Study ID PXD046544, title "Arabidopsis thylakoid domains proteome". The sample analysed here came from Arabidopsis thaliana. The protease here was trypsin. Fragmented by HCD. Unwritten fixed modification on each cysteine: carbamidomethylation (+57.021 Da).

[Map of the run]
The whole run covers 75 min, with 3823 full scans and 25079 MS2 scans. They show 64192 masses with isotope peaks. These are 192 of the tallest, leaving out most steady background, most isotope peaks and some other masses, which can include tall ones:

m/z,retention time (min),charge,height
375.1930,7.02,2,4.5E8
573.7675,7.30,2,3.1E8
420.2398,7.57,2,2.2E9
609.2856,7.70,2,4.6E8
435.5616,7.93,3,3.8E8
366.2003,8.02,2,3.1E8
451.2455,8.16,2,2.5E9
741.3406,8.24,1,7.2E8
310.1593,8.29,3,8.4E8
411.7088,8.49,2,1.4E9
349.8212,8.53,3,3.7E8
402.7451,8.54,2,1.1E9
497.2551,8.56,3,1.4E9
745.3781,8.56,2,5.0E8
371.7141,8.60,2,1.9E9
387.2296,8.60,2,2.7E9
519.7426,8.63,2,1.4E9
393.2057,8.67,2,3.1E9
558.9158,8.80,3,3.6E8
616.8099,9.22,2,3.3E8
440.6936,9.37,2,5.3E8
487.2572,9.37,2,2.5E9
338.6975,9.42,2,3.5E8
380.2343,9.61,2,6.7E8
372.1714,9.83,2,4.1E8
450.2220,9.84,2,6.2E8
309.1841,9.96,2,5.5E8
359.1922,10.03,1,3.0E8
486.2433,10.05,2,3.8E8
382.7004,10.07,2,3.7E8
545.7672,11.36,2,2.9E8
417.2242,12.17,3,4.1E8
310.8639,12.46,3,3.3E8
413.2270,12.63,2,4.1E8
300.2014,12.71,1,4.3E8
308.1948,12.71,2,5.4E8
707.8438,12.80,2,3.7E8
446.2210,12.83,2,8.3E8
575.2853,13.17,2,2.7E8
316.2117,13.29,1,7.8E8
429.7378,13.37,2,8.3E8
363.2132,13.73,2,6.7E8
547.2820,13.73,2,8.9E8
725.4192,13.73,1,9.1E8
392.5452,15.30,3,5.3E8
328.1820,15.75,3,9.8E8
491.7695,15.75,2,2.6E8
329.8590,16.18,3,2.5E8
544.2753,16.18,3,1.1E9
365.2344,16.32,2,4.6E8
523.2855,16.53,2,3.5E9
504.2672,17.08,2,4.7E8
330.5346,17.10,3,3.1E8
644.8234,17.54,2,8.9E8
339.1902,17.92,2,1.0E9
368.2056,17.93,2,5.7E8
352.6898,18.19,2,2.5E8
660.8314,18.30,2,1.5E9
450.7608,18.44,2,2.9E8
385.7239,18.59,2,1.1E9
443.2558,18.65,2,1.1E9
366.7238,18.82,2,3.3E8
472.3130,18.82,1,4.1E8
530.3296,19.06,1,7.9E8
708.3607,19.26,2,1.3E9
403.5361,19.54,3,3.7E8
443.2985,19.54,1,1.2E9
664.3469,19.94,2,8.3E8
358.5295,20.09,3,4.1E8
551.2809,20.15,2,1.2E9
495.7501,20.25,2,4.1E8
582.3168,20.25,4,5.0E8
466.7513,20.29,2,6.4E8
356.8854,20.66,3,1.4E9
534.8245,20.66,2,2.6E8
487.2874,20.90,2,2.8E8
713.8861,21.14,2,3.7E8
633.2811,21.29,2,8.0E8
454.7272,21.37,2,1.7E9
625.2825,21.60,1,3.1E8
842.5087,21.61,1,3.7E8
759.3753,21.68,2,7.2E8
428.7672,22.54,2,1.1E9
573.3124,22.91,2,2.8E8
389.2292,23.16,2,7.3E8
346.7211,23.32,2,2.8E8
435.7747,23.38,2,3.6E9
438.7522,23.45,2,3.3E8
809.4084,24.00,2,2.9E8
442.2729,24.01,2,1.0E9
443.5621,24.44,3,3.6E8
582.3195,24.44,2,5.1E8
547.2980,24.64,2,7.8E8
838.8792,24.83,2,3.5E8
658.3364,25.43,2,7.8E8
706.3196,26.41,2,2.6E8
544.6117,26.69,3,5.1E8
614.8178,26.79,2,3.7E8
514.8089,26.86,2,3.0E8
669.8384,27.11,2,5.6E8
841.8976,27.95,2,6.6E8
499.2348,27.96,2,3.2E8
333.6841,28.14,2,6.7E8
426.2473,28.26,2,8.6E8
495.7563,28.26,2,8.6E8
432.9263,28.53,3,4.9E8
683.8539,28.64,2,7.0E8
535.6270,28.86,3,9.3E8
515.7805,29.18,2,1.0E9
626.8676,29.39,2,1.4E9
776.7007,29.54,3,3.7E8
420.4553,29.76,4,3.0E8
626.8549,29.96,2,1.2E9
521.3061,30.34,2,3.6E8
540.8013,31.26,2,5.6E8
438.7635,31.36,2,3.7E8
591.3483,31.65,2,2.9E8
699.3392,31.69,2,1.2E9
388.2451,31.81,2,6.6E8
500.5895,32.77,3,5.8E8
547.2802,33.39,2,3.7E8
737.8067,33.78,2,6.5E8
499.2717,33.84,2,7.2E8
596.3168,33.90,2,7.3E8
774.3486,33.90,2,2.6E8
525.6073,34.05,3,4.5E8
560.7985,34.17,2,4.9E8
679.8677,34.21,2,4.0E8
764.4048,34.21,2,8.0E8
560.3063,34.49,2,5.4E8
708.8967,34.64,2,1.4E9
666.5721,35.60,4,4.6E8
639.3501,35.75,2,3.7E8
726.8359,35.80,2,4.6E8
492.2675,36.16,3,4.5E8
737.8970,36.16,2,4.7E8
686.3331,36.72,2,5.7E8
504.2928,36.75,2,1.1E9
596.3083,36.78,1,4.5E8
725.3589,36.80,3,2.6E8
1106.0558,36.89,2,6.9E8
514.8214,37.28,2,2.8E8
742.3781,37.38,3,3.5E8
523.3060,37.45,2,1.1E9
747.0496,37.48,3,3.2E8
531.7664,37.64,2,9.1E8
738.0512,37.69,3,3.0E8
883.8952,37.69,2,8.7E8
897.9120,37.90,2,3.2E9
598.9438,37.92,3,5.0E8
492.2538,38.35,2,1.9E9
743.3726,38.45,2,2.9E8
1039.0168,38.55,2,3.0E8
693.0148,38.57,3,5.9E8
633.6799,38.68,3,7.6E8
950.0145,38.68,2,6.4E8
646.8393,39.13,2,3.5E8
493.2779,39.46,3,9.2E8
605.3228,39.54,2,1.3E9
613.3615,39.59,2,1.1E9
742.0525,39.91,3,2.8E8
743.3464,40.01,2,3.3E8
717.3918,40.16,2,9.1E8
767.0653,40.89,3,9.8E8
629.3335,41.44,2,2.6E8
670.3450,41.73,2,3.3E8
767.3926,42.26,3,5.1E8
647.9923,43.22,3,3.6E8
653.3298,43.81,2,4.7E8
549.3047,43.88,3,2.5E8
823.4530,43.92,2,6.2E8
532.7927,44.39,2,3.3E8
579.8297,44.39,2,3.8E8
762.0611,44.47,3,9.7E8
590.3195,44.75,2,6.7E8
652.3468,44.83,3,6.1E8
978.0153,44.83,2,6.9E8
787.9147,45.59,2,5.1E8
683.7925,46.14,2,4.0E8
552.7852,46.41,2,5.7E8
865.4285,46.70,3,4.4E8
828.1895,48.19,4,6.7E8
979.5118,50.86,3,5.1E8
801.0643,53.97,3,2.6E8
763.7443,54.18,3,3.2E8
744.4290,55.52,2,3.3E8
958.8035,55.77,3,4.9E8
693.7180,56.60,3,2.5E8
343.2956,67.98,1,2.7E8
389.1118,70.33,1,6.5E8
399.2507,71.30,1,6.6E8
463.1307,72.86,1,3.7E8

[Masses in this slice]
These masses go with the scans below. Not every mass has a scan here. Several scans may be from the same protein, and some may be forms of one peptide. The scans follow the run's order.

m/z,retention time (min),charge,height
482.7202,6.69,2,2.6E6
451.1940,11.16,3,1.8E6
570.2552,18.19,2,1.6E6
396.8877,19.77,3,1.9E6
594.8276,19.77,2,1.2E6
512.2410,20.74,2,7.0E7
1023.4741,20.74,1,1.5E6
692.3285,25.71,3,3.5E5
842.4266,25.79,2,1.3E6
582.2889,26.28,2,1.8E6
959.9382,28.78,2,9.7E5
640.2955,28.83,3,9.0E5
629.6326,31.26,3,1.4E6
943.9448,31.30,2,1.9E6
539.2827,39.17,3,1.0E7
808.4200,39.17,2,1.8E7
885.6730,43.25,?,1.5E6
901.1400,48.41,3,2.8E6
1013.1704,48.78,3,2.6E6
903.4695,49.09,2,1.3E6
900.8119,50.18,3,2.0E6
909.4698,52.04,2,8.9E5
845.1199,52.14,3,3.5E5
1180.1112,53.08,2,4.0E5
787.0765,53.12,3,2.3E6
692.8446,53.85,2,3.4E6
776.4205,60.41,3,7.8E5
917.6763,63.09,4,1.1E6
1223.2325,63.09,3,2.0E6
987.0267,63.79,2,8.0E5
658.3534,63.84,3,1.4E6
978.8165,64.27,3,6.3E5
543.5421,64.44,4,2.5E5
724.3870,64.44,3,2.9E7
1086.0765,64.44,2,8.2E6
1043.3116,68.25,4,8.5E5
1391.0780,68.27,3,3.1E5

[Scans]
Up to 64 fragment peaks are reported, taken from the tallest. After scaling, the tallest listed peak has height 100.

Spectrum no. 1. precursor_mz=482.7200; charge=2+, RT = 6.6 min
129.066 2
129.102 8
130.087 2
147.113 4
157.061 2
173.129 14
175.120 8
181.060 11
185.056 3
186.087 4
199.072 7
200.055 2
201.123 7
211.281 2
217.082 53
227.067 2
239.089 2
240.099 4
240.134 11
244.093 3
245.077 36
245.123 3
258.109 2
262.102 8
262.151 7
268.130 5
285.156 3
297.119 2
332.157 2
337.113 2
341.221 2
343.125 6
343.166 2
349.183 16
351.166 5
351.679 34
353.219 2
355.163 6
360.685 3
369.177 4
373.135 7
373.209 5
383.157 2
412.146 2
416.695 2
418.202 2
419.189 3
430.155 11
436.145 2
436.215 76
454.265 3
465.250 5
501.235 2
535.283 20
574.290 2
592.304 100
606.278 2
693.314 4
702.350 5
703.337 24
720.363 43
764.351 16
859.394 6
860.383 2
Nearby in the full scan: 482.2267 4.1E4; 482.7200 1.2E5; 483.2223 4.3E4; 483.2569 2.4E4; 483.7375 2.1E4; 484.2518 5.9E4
Peaks accounted for:
mz,ion
175.120,y1
262.151,y2
349.183,y3
436.215,y4
535.283,y5
592.304,y6
720.363,y7
360.685,y7²⁺
245.077,b2
373.135,b3
430.155,b4
245.123,y2-NH3
332.157,y3-NH3
418.202,y4-H2O
419.189,y4-NH3
574.290,y6-H2O
702.350,y7-H2O
703.337,y7-NH3
351.679,y7-H2O²⁺
416.695,y8-NH3²⁺
227.067,b2-H2O
412.146,b4-H2O
217.082,a2
186.087,int QG
240.099,int EQ-H2O
244.093,int SSS-H2O
258.109,int EQ
262.102,int SSS
285.156,int QGV
ID: DEQGVSSSR
Confidence: 99%
From: ATP-dependent zinc metalloprotease FTSH 2, chloroplastic (FTSH2, O80860)

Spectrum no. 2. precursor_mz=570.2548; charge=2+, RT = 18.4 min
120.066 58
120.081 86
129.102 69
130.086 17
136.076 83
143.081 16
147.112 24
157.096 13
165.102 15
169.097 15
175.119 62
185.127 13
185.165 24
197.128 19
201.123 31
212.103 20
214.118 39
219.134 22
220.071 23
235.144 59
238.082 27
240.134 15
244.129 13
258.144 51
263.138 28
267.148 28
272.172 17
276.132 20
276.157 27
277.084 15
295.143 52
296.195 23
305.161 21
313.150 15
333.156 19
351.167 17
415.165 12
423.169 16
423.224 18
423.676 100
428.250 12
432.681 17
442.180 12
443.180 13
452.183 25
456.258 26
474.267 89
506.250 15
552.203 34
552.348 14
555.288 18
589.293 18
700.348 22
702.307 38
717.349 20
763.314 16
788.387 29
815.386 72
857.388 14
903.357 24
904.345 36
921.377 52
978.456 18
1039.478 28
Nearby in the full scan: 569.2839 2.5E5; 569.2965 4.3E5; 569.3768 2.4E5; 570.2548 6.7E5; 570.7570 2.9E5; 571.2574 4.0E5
Peaks accounted for:
mz,ion
120.066,y1
219.134,y2
276.157,y3
717.349,y7
276.132,b2
423.169,b3
552.203,b4
763.314,b6
921.377,b8
201.123,y2-H2O
258.144,y3-H2O
903.357,b8-H2O
904.345,b8-NH3
313.150,int PNT
120.081,immonium F
ID: FQM[+15.9949]EPNTGVT
Confidence: 99%
From: ATP-dependent zinc metalloprotease FTSH 2, chloroplastic (FTSH2, O80860) (or a close relative)

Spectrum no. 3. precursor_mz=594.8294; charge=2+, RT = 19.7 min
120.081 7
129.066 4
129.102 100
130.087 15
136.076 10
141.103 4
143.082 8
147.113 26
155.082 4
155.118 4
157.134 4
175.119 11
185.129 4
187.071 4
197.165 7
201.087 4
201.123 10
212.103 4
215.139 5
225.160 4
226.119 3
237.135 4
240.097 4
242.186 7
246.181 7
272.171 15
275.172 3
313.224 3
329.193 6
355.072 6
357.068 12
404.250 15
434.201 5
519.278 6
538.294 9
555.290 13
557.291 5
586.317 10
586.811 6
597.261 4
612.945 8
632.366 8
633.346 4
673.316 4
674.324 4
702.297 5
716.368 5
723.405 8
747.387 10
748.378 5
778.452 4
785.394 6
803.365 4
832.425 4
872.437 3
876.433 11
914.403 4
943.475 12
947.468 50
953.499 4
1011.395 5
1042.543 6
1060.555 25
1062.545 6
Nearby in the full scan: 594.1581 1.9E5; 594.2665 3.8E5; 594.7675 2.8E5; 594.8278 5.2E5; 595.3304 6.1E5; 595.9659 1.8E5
Peaks accounted for:
mz,ion
147.113,y1
246.181,y2
404.250,y4
519.278,y5
632.366,y6
747.387,y7
876.433,y8
947.468,y9
1060.555,y10
242.186,b2
313.224,b3
557.291,b5
872.437,b8
943.475,b9
1042.543,b10
129.102,y1-H2O
130.087,y1-NH3
225.160,b2-NH3
586.317,parent-NH3²⁺
ID: KLAEDIDSAVK
Confidence: 99%
From: ATP-dependent zinc metalloprotease FTSH 2, chloroplastic (FTSH2, O80860)

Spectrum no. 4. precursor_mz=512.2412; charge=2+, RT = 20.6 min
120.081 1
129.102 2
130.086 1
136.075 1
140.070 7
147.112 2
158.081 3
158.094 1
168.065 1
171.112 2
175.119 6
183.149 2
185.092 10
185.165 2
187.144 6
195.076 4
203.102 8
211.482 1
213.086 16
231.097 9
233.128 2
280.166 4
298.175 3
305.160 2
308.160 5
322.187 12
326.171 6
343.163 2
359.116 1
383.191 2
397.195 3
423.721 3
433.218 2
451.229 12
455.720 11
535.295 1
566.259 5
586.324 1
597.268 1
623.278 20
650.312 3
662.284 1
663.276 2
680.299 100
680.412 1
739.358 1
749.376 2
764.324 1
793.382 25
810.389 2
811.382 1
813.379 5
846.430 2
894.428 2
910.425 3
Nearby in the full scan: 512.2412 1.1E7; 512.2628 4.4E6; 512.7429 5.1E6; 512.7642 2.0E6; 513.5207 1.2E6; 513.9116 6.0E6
Peaks accounted for:
mz,ion
175.119,y1
322.187,y2
451.229,y3
566.259,y4
623.278,y5
680.299,y6
793.382,y7
397.195,y7²⁺
894.428,y8
231.097,b2
158.094,y1-NH3
305.160,y2-NH3
433.218,y3-H2O
662.284,y6-H2O
663.276,y6-NH3
213.086,b2-H2O
326.171,b3-H2O
383.191,b4-H2O
203.102,a2
171.112,int IG
343.163,int IGGD
120.081,immonium F
ID: ETIGGDEFR
Confidence: 99%
From: ATP-dependent zinc metalloprotease FTSH 2, chloroplastic (FTSH2, O80860)

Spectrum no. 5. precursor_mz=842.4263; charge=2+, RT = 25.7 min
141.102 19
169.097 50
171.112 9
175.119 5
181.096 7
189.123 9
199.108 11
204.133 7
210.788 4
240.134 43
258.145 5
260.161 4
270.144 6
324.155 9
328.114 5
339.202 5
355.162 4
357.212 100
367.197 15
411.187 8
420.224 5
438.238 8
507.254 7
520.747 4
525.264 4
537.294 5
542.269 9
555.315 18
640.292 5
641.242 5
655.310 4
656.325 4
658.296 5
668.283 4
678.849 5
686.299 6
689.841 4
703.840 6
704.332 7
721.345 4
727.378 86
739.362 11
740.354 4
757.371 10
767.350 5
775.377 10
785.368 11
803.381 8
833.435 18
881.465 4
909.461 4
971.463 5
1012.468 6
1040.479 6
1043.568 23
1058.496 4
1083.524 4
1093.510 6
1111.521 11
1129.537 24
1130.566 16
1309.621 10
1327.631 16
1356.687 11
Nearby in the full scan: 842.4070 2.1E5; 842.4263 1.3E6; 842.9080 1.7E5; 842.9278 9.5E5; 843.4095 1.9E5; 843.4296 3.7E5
Peaks accounted for:
mz,ion
189.123,y2
260.161,y3
357.212,y4
555.315,y6
881.465,y10
803.381,b8
971.463,b10
1058.496,b11
1129.537,b12
1327.631,b14
171.112,y2-H2O
339.202,y4-H2O
537.294,y6-H2O
656.325,b7-H2O
785.368,b8-H2O
1040.479,b11-H2O
1111.521,b12-H2O
1309.621,b14-H2O
775.377,a8
833.435,parent-H2O²⁺
240.134,int PAA
270.144,int APT
367.197,int APTP
525.264,int PASAPT
ID: VPSSTTTT[+27.9949]PASAPTPAAV
Confidence: 15%
Lower-ranked matches: VPSSTTTTPAS[+27.9949]APTPAAV - 10%
From: ATP-dependent zinc metalloprotease FTSH 2, chloroplastic (FTSH2, O80860), if the peptide is right

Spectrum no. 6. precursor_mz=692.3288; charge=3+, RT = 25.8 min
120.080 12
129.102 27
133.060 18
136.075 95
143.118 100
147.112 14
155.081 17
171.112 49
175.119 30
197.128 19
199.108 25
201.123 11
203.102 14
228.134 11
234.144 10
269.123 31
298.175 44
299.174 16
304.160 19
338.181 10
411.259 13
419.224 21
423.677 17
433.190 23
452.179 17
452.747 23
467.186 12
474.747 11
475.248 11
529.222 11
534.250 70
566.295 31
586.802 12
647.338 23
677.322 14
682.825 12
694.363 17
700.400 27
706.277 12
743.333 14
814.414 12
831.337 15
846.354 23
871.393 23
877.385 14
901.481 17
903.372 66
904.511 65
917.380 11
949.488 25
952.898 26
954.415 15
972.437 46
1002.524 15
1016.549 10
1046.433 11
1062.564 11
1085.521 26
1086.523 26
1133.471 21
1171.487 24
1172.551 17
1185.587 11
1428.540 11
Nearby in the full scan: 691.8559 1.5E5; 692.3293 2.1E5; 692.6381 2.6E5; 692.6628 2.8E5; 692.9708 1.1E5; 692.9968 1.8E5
Peaks accounted for:
mz,ion
147.112,y1
234.144,y2
419.224,y4
566.295,y5
452.747,y8²⁺
586.802,y11²⁺
846.354,b10
423.677,b10²⁺
903.372,b11
529.222,b13²⁺
1171.487,b14
129.102,y1-H2O
677.322,y6-NH3
120.080,immonium F
ID: RSGGGM[+31.9898]GGPGGPGNPLQFGQSK
Confidence: 35%
From: ATP-dependent zinc metalloprotease FTSH 2, chloroplastic (FTSH2, O80860), if the peptide is right

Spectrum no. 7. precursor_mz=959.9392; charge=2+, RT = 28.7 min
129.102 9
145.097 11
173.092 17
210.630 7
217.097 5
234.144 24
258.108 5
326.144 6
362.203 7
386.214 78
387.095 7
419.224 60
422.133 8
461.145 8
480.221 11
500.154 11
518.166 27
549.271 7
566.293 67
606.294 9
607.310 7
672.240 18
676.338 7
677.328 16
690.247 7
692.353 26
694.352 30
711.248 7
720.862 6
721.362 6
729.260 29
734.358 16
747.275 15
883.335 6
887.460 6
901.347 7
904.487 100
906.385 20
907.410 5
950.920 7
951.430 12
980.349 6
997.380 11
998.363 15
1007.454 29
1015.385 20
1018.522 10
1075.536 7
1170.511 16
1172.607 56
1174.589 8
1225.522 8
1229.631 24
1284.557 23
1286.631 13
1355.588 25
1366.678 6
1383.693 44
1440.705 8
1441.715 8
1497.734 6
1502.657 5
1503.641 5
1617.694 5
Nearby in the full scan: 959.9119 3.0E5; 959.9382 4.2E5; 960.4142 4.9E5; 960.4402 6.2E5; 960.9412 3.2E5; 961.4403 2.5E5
Peaks accounted for:
mz,ion
234.144,y2
362.203,y3
419.224,y4
566.293,y5
694.352,y6
904.487,y8
1018.522,y9
1075.536,y10
1172.607,y11
1229.631,y12
1286.631,y13
1383.693,y14
692.353,y14²⁺
1440.705,y15
720.862,y15²⁺
1497.734,y16
422.133,b5
690.247,b9
747.275,b10
901.347,b12
1015.385,b13
1225.522,b15
129.102,y1-H2O
549.271,y5-NH3
676.338,y6-H2O
677.328,y6-NH3
887.460,y8-NH3
1366.678,y14-NH3
907.410,y20-H2O²⁺
461.145,b6-H2O
518.166,b7-H2O
672.240,b9-H2O
729.260,b10-H2O
883.335,b12-H2O
997.380,b13-H2O
998.363,b13-NH3
950.920,parent-H2O²⁺
951.430,parent-NH3²⁺
326.144,int GPGN
480.221,int PGGPGN
721.362,y15²⁺+i
1441.715,y15+i
ID: SGGGM[+31.9898]GGPGGPGNPLQFGQSK
Confidence: 85%
From: ATP-dependent zinc metalloprotease FTSH 2, chloroplastic (FTSH2, O80860)

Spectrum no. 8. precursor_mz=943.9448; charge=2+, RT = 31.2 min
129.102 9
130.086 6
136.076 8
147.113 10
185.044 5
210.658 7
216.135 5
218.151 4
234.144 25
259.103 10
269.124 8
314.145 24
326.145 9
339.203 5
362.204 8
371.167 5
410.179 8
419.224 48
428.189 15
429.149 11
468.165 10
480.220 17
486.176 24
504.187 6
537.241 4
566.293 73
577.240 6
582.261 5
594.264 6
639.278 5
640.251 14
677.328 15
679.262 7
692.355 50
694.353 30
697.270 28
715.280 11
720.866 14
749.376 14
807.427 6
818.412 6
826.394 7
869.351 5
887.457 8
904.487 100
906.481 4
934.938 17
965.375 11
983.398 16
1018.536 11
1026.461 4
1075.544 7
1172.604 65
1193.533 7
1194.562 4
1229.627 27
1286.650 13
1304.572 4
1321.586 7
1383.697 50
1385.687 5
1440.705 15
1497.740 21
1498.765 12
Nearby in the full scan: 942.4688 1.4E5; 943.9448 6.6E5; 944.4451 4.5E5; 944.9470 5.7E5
Relative to scan 7, the neutral mass is about 31.99 Da lighter. The peaks in common include that scan's y11, y12, y13, y14, y14²⁺, y15, y15²⁺ and y16. Moved by the same mass: scan 7's b10 to 715.280, b12 to 869.351, b13 to 983.398, b15 to 1193.533.
Peaks accounted for:
mz,ion
147.113,y1
234.144,y2
362.204,y3
419.224,y4
566.293,y5
694.353,y6
807.427,y7
904.487,y8
1018.536,y9
1075.544,y10
1172.604,y11
1229.627,y12
1286.650,y13
1383.697,y14
692.355,y14²⁺
1440.705,y15
720.866,y15²⁺
1497.740,y16
749.376,y16²⁺
259.103,b4
504.187,b7
715.280,b10
869.351,b12
983.398,b13
1193.533,b15
1321.586,b16
129.102,y1-H2O
130.086,y1-NH3
216.135,y2-H2O
677.328,y6-NH3
887.457,y8-NH3
429.149,b6-H2O
486.176,b7-H2O
640.251,b9-H2O
697.270,b10-H2O
965.375,b13-H2O
1304.572,b16-NH3
934.938,parent-H2O²⁺
269.124,int PGN
326.145,int GPGN
339.203,int PLQ
480.220,int PGGPGN
ID: SGGGMGGPGGPGNPLQFGQSK
Confidence: 99%
From: ATP-dependent zinc metalloprotease FTSH 2, chloroplastic (FTSH2, O80860)

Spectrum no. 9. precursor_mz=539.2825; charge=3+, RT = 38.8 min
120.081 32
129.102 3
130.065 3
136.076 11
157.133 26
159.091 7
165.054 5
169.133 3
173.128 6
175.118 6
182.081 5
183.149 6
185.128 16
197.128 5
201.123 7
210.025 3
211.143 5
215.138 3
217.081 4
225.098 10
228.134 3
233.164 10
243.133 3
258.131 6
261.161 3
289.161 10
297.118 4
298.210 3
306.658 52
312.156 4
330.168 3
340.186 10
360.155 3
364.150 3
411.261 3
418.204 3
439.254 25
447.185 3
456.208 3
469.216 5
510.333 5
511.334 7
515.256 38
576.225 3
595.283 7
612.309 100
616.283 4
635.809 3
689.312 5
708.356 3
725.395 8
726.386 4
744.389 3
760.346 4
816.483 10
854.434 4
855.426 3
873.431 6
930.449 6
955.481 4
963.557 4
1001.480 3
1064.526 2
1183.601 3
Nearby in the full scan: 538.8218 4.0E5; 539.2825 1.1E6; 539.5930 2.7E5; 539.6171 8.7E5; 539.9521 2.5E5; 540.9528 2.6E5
Peaks accounted for:
mz,ion
175.118,y1
289.161,y2
418.204,y3
515.256,y4
258.131,y4²⁺
612.309,y5
306.658,y5²⁺
725.395,y6
854.434,y7
955.481,y8
185.128,b2
298.210,b3
595.283,y5-NH3
744.389,b7-H2O
873.431,b8-H2O
157.133,a2
173.128,int LS-CO
183.149,int IP-CO
201.123,int LS
211.143,int IP
215.138,int EI-CO
217.081,int SE
243.133,int EI
340.186,int EIP
364.150,int SEF
120.081,immonium F
ID: AILSEFTEIPPENR
Confidence: 99%
From: ATP-dependent zinc metalloprotease FTSH 2, chloroplastic (FTSH2, O80860) (or a close relative)

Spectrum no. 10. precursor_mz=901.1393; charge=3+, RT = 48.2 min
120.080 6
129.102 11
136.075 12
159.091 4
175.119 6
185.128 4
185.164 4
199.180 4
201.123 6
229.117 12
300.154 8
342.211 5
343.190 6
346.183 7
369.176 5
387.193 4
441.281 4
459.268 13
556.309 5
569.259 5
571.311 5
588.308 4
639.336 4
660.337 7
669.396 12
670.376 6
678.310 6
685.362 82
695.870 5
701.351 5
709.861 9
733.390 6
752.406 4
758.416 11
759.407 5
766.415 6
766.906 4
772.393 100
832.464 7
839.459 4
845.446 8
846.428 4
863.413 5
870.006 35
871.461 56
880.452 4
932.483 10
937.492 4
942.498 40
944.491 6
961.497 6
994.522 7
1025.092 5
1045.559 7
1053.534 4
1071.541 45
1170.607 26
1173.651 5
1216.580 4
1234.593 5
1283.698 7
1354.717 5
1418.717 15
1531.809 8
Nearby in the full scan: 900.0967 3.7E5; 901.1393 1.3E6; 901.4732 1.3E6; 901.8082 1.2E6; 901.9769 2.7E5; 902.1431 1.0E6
Peaks accounted for:
mz,ion
175.119,y1
346.183,y3
459.268,y4
588.308,y5
685.362,y6
343.190,y6²⁺
772.393,y7
871.461,y8
942.498,y9
1071.541,y10
1170.607,y11
1283.698,y12
1354.717,y13
342.211,b3
441.281,b4
556.309,b5
669.396,b6
832.464,b7
961.497,b8
1234.593,b11
1418.717,b13
709.861,b13²⁺
1531.809,b14
880.452,b16²⁺
1053.534,y10-H2O
1216.580,b11-H2O
701.351,b13-NH3²⁺
185.128,int IA
201.123,int DL-CO
229.117,int DL
300.154,int VEA
136.075,immonium Y
ID: VNKVDLYEN[+0.9840]GTIAIVEAVSPELGNR
Confidence: 95%
From: ATP-dependent zinc metalloprotease FTSH 2, chloroplastic (FTSH2, O80860)

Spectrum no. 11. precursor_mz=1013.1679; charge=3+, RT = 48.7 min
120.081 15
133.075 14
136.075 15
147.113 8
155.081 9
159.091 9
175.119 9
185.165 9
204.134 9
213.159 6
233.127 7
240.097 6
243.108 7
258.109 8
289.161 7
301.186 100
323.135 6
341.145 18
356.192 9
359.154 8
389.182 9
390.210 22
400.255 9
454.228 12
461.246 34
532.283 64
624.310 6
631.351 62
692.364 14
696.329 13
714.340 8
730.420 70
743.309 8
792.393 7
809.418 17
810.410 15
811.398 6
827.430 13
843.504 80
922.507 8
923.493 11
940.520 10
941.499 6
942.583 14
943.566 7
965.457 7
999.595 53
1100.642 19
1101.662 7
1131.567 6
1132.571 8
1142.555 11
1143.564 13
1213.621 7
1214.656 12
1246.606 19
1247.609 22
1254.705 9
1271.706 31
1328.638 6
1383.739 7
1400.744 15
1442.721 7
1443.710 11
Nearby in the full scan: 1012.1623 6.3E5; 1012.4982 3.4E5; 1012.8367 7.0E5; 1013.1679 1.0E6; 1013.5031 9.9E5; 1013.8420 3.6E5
Peaks accounted for:
mz,ion
175.119,y1
289.161,y2
390.210,y3
461.246,y4
532.283,y5
631.351,y6
730.420,y7
843.504,y8
999.595,y10
1100.642,y11
1271.706,y13
1400.744,y14
258.109,b2
359.154,b3
714.340,b6
827.430,b7
692.364,y14-NH3²⁺
240.097,b2-H2O
341.145,b3-H2O
454.228,b4-H2O
696.329,b6-H2O
809.418,b7-H2O
922.507,b8-H2O
185.165,int VI-CO
213.159,int VI
243.108,int NQ
356.192,int LNQ
120.081,immonium F
ID: EQTLNQLLTEM[+15.9949]DGFEGNTGVIVVAATNR picked at isotope +1
Confidence: 90%
From: ATP-dependent zinc metalloprotease FTSH 2, chloroplastic (FTSH2, O80860) (or a close relative)

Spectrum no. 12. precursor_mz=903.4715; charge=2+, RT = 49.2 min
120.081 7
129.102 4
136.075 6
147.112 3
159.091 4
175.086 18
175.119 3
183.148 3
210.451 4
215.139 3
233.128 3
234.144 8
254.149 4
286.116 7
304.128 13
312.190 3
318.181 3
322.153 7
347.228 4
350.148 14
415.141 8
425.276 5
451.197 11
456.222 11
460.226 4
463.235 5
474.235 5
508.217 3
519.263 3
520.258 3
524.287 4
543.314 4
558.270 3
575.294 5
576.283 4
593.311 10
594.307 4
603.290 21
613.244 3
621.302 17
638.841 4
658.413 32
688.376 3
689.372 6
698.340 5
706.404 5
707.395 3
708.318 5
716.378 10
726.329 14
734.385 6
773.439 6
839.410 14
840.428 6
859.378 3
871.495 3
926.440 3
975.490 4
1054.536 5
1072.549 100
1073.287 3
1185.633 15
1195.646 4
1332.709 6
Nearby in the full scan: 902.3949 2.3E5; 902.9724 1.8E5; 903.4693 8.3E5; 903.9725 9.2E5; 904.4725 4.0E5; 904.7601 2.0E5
Peaks accounted for:
mz,ion
147.112,y1
234.144,y2
347.228,y3
658.413,y6
773.439,y7
975.490,y9
1072.549,y10
1185.633,y11
1332.709,y12
474.235,b4
621.302,b5
734.385,b6
129.102,y1-H2O
1054.536,y10-H2O
254.149,b3-H2O
456.222,b4-H2O
603.290,b5-H2O
716.378,b6-H2O
215.139,int LT
286.116,int TW[+15.9949]-H2O
304.128,int TW[+15.9949]
312.190,int PTL
322.153,int W[+15.9949]F-CO
350.148,int W[+15.9949]F
415.141,int PSDD
425.276,int PTLI
451.197,int TW[+15.9949]F
463.235,int W[+15.9949]FI
613.244,int PSDDPT
120.081,immonium F
159.091,immonium W
ID: GLTW[+15.9949]FIPSDDPTLISK
Confidence: 75%
From: ATP-dependent zinc metalloprotease FTSH 2, chloroplastic (FTSH2, O80860) (or a close relative), if the peptide is right

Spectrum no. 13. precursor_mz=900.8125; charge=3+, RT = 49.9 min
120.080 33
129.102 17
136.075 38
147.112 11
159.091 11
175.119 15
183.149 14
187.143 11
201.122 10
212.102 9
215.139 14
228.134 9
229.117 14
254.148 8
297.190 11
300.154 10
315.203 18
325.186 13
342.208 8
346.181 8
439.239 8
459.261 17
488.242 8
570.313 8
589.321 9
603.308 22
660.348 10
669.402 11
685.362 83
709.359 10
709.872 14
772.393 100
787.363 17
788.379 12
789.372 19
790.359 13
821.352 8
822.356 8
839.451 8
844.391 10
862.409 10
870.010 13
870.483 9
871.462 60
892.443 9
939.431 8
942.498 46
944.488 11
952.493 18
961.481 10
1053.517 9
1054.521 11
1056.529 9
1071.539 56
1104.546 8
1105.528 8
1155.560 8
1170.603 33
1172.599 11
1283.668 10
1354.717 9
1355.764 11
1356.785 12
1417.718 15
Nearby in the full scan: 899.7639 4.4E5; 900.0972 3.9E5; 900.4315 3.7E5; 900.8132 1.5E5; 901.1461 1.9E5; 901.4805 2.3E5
Compared with scan 10, this peptide measures about 0.98 Da lighter. The peaks in common include scan 10's y4, y6, y7, y8, y9, y10, y11 and y13. Moved by the same mass, divided by the ion's charge: scan 10's b13 to 1417.718, b13²⁺ to 709.359.
Peaks accounted for:
mz,ion
175.119,y1
346.181,y3
459.261,y4
685.362,y6
772.393,y7
871.462,y8
942.498,y9
1071.539,y10
1170.603,y11
1354.717,y13
870.483,y17²⁺
342.208,b3
669.402,b6
961.481,b8
1417.718,b13
709.359,b13²⁺
1053.517,y10-H2O
1054.521,y10-NH3
325.186,b3-NH3
944.488,b8-NH3
187.143,int TI-CO
201.122,int DL-CO
215.139,int TI
229.117,int DL
300.154,int VEA
136.075,immonium Y
ID: VNKVDLYENGTIAIVEAVSPELGNR
Confidence: 99%
From: ATP-dependent zinc metalloprotease FTSH 2, chloroplastic (FTSH2, O80860)

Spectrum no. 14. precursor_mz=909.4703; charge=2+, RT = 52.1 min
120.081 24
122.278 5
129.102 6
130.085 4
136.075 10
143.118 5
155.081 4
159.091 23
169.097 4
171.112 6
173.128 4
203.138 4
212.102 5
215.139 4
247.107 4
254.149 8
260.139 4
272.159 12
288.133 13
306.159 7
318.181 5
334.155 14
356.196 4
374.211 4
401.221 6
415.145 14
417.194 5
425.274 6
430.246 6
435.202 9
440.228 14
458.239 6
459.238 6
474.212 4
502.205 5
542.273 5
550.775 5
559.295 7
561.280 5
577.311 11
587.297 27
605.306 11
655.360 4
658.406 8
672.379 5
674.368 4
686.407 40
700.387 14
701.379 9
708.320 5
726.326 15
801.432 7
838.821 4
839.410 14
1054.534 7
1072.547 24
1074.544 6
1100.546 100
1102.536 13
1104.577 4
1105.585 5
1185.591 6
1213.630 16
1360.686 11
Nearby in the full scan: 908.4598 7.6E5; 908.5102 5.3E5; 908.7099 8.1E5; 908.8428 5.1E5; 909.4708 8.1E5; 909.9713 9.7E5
Peaks accounted for:
mz,ion
686.407,y6
801.432,y7
1100.546,y10
550.775,y10²⁺
1213.630,y11
1360.686,y12
171.112,b2
272.159,b3
458.239,b4
605.306,b5
129.102,y1-H2O
130.085,y1-NH3
254.149,b3-H2O
440.228,b4-H2O
587.297,b5-H2O
143.118,a2
430.246,a4
577.311,a5
215.139,int LT
260.139,int TW-CO
288.133,int TW
306.159,int WF-CO
334.155,int WF
415.145,int PSDD
417.194,int TWF-H2O
425.274,int PTLI
435.202,int TWF
120.081,immonium F
159.091,immonium W
ID: GLTWFIPSDDPTLIS[+27.9949]K
Confidence: 30%
Lower-ranked matches: GLTWFIPSDDPT[+27.9949]LISK - 10%
From: ATP-dependent zinc metalloprotease FTSH 2, chloroplastic (FTSH2, O80860) (or a close relative), if the peptide is right

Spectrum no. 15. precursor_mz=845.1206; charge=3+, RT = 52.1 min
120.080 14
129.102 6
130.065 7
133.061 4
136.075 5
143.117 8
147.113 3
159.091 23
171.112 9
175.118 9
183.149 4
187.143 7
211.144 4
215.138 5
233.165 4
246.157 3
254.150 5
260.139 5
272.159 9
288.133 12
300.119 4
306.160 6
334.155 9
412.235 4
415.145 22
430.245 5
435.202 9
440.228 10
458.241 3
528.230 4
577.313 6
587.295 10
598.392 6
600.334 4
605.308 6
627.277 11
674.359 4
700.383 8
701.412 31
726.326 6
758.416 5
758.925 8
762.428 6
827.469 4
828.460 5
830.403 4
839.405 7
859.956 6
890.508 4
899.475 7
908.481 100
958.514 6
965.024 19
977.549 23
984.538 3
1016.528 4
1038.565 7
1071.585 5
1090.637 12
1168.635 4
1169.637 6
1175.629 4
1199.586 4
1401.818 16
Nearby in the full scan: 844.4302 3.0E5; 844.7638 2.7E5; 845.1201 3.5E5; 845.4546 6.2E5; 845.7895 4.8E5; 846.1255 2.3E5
Peaks accounted for:
mz,ion
175.118,y1
246.157,y2
762.428,y6
977.549,y8
1090.637,y9
1401.818,y12
701.412,y12²⁺
758.925,y13²⁺
859.956,y15²⁺
908.481,y16²⁺
965.024,y17²⁺
1038.565,y18²⁺
171.112,b2
272.159,b3
458.241,b4
605.308,b5
899.475,y16-H2O²⁺
254.150,b3-H2O
440.228,b4-H2O
587.295,b5-H2O
700.383,b6-H2O
143.117,a2
430.245,a4
577.313,a5
183.149,int IP-CO
187.143,int LT-CO
211.144,int IP
215.138,int LT
260.139,int TW-CO
288.133,int TW
300.119,int PSD
306.160,int WF-CO
334.155,int WF
415.145,int PSDD
435.202,int TWF
120.080,immonium F
159.091,immonium W
ID: GLTWFIPSDDPTLISKQQLFAR
Confidence: 99%
From: ATP-dependent zinc metalloprotease FTSH 2, chloroplastic (FTSH2, O80860) (or a close relative)

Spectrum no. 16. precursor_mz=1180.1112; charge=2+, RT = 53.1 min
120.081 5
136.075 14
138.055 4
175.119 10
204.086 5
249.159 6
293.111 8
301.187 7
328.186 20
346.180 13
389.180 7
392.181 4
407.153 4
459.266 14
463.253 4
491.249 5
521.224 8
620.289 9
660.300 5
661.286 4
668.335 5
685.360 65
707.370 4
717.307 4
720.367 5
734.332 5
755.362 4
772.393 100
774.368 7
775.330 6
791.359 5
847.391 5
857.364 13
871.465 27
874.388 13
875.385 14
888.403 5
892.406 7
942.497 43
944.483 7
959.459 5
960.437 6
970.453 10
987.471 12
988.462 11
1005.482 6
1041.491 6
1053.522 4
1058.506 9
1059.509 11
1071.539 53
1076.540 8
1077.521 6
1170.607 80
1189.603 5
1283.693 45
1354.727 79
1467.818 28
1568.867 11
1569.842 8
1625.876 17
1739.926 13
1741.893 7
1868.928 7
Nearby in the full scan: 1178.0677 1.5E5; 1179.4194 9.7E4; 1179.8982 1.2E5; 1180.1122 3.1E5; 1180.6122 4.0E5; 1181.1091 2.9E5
Compared with scan 13, this peptide measures about 341.21 Da lighter. Recurring here: scan 13's y4, y6, y7, y8, y9, y10, y11 and y13. Shifted by that mass: scan 13's b6 to 328.186 (b3 here).
Peaks accounted for:
mz,ion
175.119,y1
346.180,y3
459.266,y4
685.360,y6
772.393,y7
871.465,y8
942.497,y9
1071.539,y10
1170.607,y11
1283.693,y12
1354.727,y13
1467.818,y14
1568.867,y15
1625.876,y16
1739.926,y17
328.186,b3
491.249,b4
620.289,b5
734.332,b6
791.359,b7
892.406,b8
1005.482,b9
1189.603,b11
668.335,y6-NH3
755.362,y7-NH3
1053.522,y10-H2O
717.307,b6-NH3
874.388,b8-H2O
875.385,b8-NH3
987.471,b9-H2O
988.462,b9-NH3
1058.506,b10-H2O
1059.509,b10-NH3
463.253,a4
293.111,int YE
392.181,int DLY
407.153,int YEN
521.224,int DLYE
136.075,immonium Y
ID: VDLYENGTIAIVEAVSPELGNR
Confidence: 99%
From: ATP-dependent zinc metalloprotease FTSH 2, chloroplastic (FTSH2, O80860) (or a close relative)

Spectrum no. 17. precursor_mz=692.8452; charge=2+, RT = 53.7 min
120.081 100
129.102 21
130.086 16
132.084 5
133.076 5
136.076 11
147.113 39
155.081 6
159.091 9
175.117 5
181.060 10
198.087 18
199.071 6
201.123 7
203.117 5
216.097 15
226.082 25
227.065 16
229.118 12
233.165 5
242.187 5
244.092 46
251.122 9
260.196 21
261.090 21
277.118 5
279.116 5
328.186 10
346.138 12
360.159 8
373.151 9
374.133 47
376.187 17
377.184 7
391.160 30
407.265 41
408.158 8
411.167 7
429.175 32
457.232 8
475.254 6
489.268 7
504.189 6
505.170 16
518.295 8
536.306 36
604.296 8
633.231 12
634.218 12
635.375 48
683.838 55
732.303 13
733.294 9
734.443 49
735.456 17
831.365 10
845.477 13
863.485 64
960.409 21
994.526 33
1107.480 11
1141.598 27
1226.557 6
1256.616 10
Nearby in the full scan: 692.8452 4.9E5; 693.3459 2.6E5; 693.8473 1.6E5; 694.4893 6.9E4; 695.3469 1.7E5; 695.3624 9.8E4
Peaks accounted for:
mz,ion
147.113,y1
260.196,y2
407.265,y3
536.306,y4
635.375,y5
734.443,y6
863.485,y7
994.526,y8
1141.598,y9
1256.616,y10
244.092,b2
391.160,b3
129.102,y1-H2O
130.086,y1-NH3
242.187,y2-H2O
518.295,y4-H2O
845.477,y7-H2O
226.082,b2-H2O
227.065,b2-NH3
373.151,b3-H2O
374.133,b3-NH3
504.189,b4-H2O
505.170,b4-NH3
633.231,b5-H2O
634.218,b5-NH3
732.303,b6-H2O
831.365,b7-H2O
960.409,b8-H2O
1107.480,b9-H2O
216.097,a2
683.838,parent-H2O²⁺
201.123,int EV-CO
229.118,int EV
251.122,int FM-CO
261.090,int ME
277.118,int EF
279.116,int FM
328.186,int EVV
360.159,int MEV
376.187,int VEF
408.158,int FME
457.232,int EVVE
475.254,int VVEF
489.268,int VEFL
120.081,immonium F
ID: QDFMEVVEFLK
Confidence: 99%
From: ATP-dependent zinc metalloprotease FTSH 2, chloroplastic (FTSH2, O80860) (or a close relative)

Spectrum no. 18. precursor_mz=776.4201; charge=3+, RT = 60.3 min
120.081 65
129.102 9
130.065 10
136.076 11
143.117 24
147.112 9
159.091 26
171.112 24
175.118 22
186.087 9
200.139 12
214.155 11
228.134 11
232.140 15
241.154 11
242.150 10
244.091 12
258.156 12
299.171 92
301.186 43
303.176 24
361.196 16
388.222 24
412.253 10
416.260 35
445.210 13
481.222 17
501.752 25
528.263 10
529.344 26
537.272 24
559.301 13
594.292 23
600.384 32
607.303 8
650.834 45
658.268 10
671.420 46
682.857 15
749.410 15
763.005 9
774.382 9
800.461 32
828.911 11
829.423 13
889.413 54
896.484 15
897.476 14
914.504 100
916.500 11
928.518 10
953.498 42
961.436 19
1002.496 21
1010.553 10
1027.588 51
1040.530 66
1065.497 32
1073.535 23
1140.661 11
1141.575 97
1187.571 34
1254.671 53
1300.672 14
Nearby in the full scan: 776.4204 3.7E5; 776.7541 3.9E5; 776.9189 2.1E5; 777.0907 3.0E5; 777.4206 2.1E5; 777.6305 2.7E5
Peaks accounted for:
mz,ion
175.118,y1
232.140,y2
303.176,y3
416.260,y4
529.344,y5
600.384,y6
671.420,y7
800.461,y8
914.504,y9
1027.588,y10
1140.661,y11
258.156,b2
559.301,b5
774.382,b8
889.413,b9
445.210,b9²⁺
1002.496,b10
501.752,b10²⁺
1073.535,b11
537.272,b11²⁺
1187.571,b12
594.292,b12²⁺
1300.672,b13
650.834,b13²⁺
828.911,b16²⁺
896.484,y9-H2O
897.476,y9-NH3
1010.553,y10-NH3
528.263,b11-H2O²⁺
186.087,int AN
200.139,int NL-CO
228.134,int NL
242.150,int LAG
244.091,int NE
299.171,int LAN
412.253,int LANL
120.081,immonium F
ID: RTPGFSGADLANLLNEAAILAGR
Confidence: 99%
From: ATP-dependent zinc metalloprotease FTSH 2, chloroplastic (FTSH2, O80860) (or a close relative)

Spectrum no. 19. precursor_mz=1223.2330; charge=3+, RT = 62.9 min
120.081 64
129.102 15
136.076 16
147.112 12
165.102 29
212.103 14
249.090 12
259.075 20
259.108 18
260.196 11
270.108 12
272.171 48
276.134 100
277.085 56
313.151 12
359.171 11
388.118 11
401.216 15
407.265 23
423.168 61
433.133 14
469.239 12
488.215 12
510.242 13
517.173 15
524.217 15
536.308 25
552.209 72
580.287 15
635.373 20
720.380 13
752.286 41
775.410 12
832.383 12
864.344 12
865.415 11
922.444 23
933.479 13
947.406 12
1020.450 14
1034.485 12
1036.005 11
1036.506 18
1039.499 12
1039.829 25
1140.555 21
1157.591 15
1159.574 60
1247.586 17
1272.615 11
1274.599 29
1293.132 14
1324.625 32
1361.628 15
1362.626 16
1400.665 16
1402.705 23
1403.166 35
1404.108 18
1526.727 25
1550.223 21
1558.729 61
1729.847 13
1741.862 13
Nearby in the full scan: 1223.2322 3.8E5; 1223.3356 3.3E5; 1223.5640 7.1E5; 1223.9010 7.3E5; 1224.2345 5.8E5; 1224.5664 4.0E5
Against scan 2, this peptide measures about 2528.18 Da heavier. The peaks in common include that scan's b2, b3 and b4.
Peaks accounted for:
mz,ion
147.112,y1
260.196,y2
407.265,y3
536.308,y4
635.373,y5
1157.591,y9
1272.615,y10
1400.665,y11
922.444,y15²⁺
1036.005,y18²⁺
1324.625,y23²⁺
1558.729,y28²⁺
276.134,b2
423.168,b3
552.209,b4
864.344,b7
1020.450,b9
129.102,y1-H2O
1140.555,y9-NH3
1550.223,y28-NH3²⁺
259.108,b2-NH3
359.171,b3-CH4SO
488.215,b4-CH4SO
524.217,a4
212.103,int PN
249.090,int M[+15.9949]E-CO
259.075,int M[+15.9949]E-H2O
277.085,int M[+15.9949]E
313.151,int PNT
469.239,int PNTGV
120.081,immonium F
1036.506,y18²⁺+i
ID: FQM[+15.9949]EPNTGVTFDDVAGVDEAKQDFM[+15.9949]EVVEFLK
Confidence: 90%
From: ATP-dependent zinc metalloprotease FTSH 2, chloroplastic (FTSH2, O80860) (or a close relative)

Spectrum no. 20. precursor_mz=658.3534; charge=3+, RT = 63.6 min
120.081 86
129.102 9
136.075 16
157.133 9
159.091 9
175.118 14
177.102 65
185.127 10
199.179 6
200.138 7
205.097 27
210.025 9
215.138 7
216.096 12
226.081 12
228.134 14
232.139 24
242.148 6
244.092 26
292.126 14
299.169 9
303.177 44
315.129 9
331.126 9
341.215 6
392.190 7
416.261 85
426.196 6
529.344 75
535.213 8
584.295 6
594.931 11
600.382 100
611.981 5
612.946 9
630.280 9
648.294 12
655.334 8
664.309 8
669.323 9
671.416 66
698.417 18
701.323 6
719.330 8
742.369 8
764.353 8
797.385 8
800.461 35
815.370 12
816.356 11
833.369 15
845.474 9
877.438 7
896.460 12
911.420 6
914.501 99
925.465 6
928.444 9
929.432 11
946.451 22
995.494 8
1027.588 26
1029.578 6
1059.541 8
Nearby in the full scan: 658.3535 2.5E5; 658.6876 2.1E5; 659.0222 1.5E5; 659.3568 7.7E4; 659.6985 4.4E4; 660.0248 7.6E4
Relative to scan 18, this peptide measures about 354.20 Da lighter. Shared peaks include that scan's y3, y4, y5, y6, y7, y8, y9 and y10. Moved by the same mass: scan 18's b5 to 205.097 (b2 here), b9 to 535.213 (b6 here), b10 to 648.294 (b7 here), b11 to 719.330 (b8 here), b12 to 833.369 (b9 here).
Peaks accounted for:
mz,ion
175.118,y1
232.139,y2
303.177,y3
416.261,y4
529.344,y5
600.382,y6
671.416,y7
800.461,y8
914.501,y9
1027.588,y10
205.097,b2
292.126,b3
535.213,b6
648.294,b7
719.330,b8
833.369,b9
946.451,b10
1059.541,b11
630.280,b7-H2O
701.323,b8-H2O
815.370,b9-H2O
816.356,b9-NH3
928.444,b10-H2O
929.432,b10-NH3
177.102,a2
157.133,int LA-CO
185.127,int LA
200.138,int NL-CO
216.096,int SGA
226.081,int NE-H2O
228.134,int NL
242.148,int LAG
244.092,int NE
299.169,int LAN
315.129,int NEA
331.126,int SGAD
341.215,int NLL
120.081,immonium F
ID: GFSGADLANLLNEAAILAGR
Confidence: 99%
From: ATP-dependent zinc metalloprotease FTSH 2, chloroplastic (FTSH2, O80860) (or a close relative)

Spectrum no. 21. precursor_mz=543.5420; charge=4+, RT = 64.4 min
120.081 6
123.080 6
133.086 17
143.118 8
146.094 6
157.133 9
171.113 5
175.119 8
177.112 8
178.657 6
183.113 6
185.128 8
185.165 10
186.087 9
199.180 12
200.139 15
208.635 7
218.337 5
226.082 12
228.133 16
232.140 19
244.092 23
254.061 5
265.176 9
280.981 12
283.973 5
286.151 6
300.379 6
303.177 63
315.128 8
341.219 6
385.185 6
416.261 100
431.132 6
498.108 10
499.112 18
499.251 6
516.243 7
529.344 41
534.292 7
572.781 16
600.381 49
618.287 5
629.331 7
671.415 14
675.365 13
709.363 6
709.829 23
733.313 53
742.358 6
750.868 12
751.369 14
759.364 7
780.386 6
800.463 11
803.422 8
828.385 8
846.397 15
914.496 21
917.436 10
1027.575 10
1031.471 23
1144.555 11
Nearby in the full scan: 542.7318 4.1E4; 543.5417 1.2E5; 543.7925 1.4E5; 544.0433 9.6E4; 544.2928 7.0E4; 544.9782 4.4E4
Against scan 18, the neutral mass is about 156.10 Da lighter. The peaks in common include that scan's y3, y4, y5, y6, y7, y8, y9 and y10. Shifted by that mass: scan 18's b8 to 618.287 (b7 here), b9 to 733.313 (b8 here), b10 to 846.397 (b9 here), b11 to 917.436 (b10 here), b12 to 1031.471 (b11 here).
Peaks accounted for:
mz,ion
175.119,y1
232.140,y2
303.177,y3
416.261,y4
208.635,y4²⁺
529.344,y5
265.176,y5²⁺
600.381,y6
671.415,y7
800.463,y8
914.496,y9
1027.575,y10
618.287,b7
733.313,b8
846.397,b9
917.436,b10
1031.471,b11
1144.555,b12
286.151,y3-NH3
385.185,b4-H2O
828.385,b9-H2O
171.113,a2
228.133,a3
157.133,int LA-CO
185.128,int LA
186.087,int AN
226.082,int NE-H2O
244.092,int NE
315.128,int NEA
341.219,int NLL
120.081,immonium F
ID: TPGFSGADLANLLNEAAILAGR
Confidence: 99%
From: ATP-dependent zinc metalloprotease FTSH 2, chloroplastic (FTSH2, O80860) (or a close relative)

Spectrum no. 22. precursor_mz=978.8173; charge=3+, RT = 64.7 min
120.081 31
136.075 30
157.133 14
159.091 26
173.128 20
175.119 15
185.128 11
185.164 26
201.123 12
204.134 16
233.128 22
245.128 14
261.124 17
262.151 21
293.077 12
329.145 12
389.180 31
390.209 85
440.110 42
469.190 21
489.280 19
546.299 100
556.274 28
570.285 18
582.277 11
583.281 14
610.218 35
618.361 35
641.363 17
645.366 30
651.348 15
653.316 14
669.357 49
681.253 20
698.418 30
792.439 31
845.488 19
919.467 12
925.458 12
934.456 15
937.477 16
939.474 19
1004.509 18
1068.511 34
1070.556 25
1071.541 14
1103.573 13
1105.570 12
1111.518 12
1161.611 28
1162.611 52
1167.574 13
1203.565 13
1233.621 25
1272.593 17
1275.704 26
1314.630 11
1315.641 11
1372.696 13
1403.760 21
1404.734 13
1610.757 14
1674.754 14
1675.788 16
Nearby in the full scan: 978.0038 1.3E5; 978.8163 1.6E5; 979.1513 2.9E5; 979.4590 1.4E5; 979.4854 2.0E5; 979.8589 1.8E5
Peaks accounted for:
mz,ion
175.119,y1
262.151,y2
390.209,y4
489.280,y5
546.299,y6
645.366,y7
792.439,y8
939.474,y9
1068.511,y10
1167.574,y11
1314.630,y12
1674.754,y16
185.128,b2
570.285,b7
669.357,b8
1404.734,b15
245.128,y2-NH3
1004.509,y10-CH4SO
651.348,b8-H2O
157.133,a2
641.363,a8
329.145,int AGEA
120.081,immonium F
1315.641,y12+i
ID: AIAGEAGVPFFSISGSEFVEM[+15.9949]FVGVGASR
Confidence: 99%
From: ATP-dependent zinc metalloprotease FTSH 2, chloroplastic (FTSH2, O80860) (or a close relative)

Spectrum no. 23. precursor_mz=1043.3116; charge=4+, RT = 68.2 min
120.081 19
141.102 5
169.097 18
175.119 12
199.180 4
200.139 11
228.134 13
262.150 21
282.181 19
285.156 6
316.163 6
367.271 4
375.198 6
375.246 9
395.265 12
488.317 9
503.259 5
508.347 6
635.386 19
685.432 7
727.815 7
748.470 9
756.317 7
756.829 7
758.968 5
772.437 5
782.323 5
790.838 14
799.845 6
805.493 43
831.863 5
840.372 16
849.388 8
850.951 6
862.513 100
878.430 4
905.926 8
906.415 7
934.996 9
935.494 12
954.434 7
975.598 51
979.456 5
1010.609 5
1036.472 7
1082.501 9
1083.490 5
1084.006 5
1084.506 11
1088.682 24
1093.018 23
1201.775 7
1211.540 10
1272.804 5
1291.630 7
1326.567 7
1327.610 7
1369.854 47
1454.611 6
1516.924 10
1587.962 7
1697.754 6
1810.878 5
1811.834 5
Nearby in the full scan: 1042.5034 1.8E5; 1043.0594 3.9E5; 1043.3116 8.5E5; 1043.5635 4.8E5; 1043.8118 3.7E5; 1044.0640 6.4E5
Peaks accounted for:
mz,ion
175.119,y1
262.150,y2
488.317,y4
635.386,y5
748.470,y6
805.493,y7
862.513,y8
975.598,y9
1088.682,y10
1201.775,y11
1272.804,y12
1369.854,y13
685.432,y13²⁺
1516.924,y14
758.968,y14²⁺
1587.962,y15
228.134,b2
954.434,b9
1082.501,b10
1211.540,b11
1326.567,b12
727.815,b13²⁺
799.845,b15²⁺
1697.754,b16
849.388,b16²⁺
905.926,b17²⁺
979.456,b18²⁺
1036.472,b19²⁺
1093.018,b20²⁺
1291.630,b24²⁺
790.838,b15-H2O²⁺
840.372,b16-H2O²⁺
1084.006,b20-H2O²⁺
1084.506,b20-NH3²⁺
200.139,a2
141.102,int PA-CO
169.097,int PA
282.181,int PAL
285.156,int IGN
316.163,int AFP
395.265,int PALL
508.347,int PALLI
120.081,immonium F
ID: NIDFAAHNAQEDQGSVLFNLIGNLAFPALLIGGLFLLSR picked at isotope +1
Confidence: 99%
From: ATP-dependent zinc metalloprotease FTSH 2, chloroplastic (FTSH2, O80860)

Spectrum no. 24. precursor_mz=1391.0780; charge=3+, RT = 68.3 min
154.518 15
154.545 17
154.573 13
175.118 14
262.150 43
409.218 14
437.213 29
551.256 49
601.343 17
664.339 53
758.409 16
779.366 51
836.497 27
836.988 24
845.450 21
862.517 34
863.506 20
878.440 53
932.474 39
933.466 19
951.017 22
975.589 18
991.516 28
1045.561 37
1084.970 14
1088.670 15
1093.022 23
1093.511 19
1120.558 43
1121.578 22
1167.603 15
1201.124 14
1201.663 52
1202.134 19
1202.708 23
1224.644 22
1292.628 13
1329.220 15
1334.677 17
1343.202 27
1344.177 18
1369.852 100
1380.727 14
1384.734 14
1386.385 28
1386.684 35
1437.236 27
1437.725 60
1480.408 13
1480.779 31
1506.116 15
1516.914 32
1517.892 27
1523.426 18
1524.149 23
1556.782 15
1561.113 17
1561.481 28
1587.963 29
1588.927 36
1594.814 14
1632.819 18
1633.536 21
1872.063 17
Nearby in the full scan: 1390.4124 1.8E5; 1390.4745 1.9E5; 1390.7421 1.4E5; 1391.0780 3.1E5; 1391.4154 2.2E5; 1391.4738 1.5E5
Peaks accounted for:
mz,ion
175.118,y1
262.150,y2
862.517,y8
975.589,y9
1088.670,y10
1369.852,y13
1516.914,y14
1587.963,y15
1093.022,b20²⁺
1384.734,parent-NH3³⁺
ID: NIDFAAHNAQEDQGSVLFNLIGNLAFPALLIGGLFLLSR picked at isotope +2
Confidence: 35%
Lower-ranked matches: N[+0.9840]IDFAAHNAQEDQGSVLFNLIGNLAFPALLIGGLFLLSR picked at isotope +1 - 10%
From: ATP-dependent zinc metalloprotease FTSH 2, chloroplastic (FTSH2, O80860), if the peptide is right

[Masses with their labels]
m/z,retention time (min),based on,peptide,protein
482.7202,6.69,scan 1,DEQGVSSSR,FTSH2
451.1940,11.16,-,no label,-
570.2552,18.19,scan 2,FQM[+15.9949]EPNTGVT,FTSH2 (or a close relative)
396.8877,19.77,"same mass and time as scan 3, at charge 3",KLAEDIDSAVK,FTSH2
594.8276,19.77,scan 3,KLAEDIDSAVK,FTSH2
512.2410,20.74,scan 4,ETIGGDEFR,FTSH2
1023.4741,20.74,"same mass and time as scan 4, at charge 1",ETIGGDEFR,FTSH2
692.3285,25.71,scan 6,RSGGGM[+31.9898]GGPGGPGNPLQFGQSK (only a guess),"FTSH2, if the peptide is right"
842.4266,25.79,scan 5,VPSSTTTT[+27.9949]PASAPTPAAV (only a guess),"FTSH2, if the peptide is right"
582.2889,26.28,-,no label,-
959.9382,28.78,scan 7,SGGGM[+31.9898]GGPGGPGNPLQFGQSK,FTSH2
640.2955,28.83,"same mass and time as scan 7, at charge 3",SGGGM[+31.9898]GGPGGPGNPLQFGQSK,FTSH2
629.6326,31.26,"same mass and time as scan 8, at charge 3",SGGGMGGPGGPGNPLQFGQSK,FTSH2
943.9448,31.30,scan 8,SGGGMGGPGGPGNPLQFGQSK,FTSH2
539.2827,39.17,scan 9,AILSEFTEIPPENR,FTSH2 (or a close relative)
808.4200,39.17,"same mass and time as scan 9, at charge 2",AILSEFTEIPPENR,FTSH2 (or a close relative)
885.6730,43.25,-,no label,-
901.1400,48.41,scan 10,VNKVDLYEN[+0.9840]GTIAIVEAVSPELGNR,FTSH2
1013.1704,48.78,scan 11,EQTLNQLLTEM[+15.9949]DGFEGNTGVIVVAATNR picked at isotope +1,FTSH2 (or a close relative)
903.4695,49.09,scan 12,GLTW[+15.9949]FIPSDDPTLISK (uncertain),"FTSH2 (or a close relative), if the peptide is right"
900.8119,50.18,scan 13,VNKVDLYENGTIAIVEAVSPELGNR,FTSH2
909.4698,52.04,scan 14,GLTWFIPSDDPTLIS[+27.9949]K (only a guess),"FTSH2 (or a close relative), if the peptide is right"
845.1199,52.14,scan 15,GLTWFIPSDDPTLISKQQLFAR,FTSH2 (or a close relative)
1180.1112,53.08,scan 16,VDLYENGTIAIVEAVSPELGNR,FTSH2 (or a close relative)
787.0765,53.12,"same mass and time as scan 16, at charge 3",VDLYENGTIAIVEAVSPELGNR,FTSH2 (or a close relative)
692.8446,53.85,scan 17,QDFMEVVEFLK,FTSH2 (or a close relative)
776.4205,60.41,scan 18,RTPGFSGADLANLLNEAAILAGR,FTSH2 (or a close relative)
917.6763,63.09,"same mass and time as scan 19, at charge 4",FQM[+15.9949]EPNTGVTFDDVAGVDEAKQDFM[+15.9949]EVVEFLK,FTSH2 (or a close relative)
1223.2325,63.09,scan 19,FQM[+15.9949]EPNTGVTFDDVAGVDEAKQDFM[+15.9949]EVVEFLK,FTSH2 (or a close relative)
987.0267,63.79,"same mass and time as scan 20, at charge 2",GFSGADLANLLNEAAILAGR,FTSH2 (or a close relative)
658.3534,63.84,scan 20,GFSGADLANLLNEAAILAGR,FTSH2 (or a close relative)
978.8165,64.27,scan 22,AIAGEAGVPFFSISGSEFVEM[+15.9949]FVGVGASR,FTSH2 (or a close relative)
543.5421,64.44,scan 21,TPGFSGADLANLLNEAAILAGR,FTSH2 (or a close relative)
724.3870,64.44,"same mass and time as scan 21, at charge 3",TPGFSGADLANLLNEAAILAGR,FTSH2 (or a close relative)
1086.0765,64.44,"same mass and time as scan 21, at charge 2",TPGFSGADLANLLNEAAILAGR,FTSH2 (or a close relative)
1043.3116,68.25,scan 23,NIDFAAHNAQEDQGSVLFNLIGNLAFPALLIGGLFLLSR picked at isotope +1,FTSH2
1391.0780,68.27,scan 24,NIDFAAHNAQEDQGSVLFNLIGNLAFPALLIGGLFLLSR picked at isotope +2 (only a guess),"FTSH2, if the peptide is right"

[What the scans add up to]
- Scans 1, 2, 3, 4, 7, 8, 9, 10, 11, 13, 15, 16, 17, 18, 19, 20, 21, 22 and 23: 17 peptides of ATP-dependent zinc metalloprotease FTSH 2, chloroplastic (FTSH2, O80860). These scans cover residues 83-91, 106-130, 153-191, 193-213, 216-247, 279-307, 347-374, 427-449, 518-539, 613-623 and 655-677 of its 695 residues. 11 of the peptides could also come from a close relative. Scans 5, 6, 12, 14 and 24 may belong here too.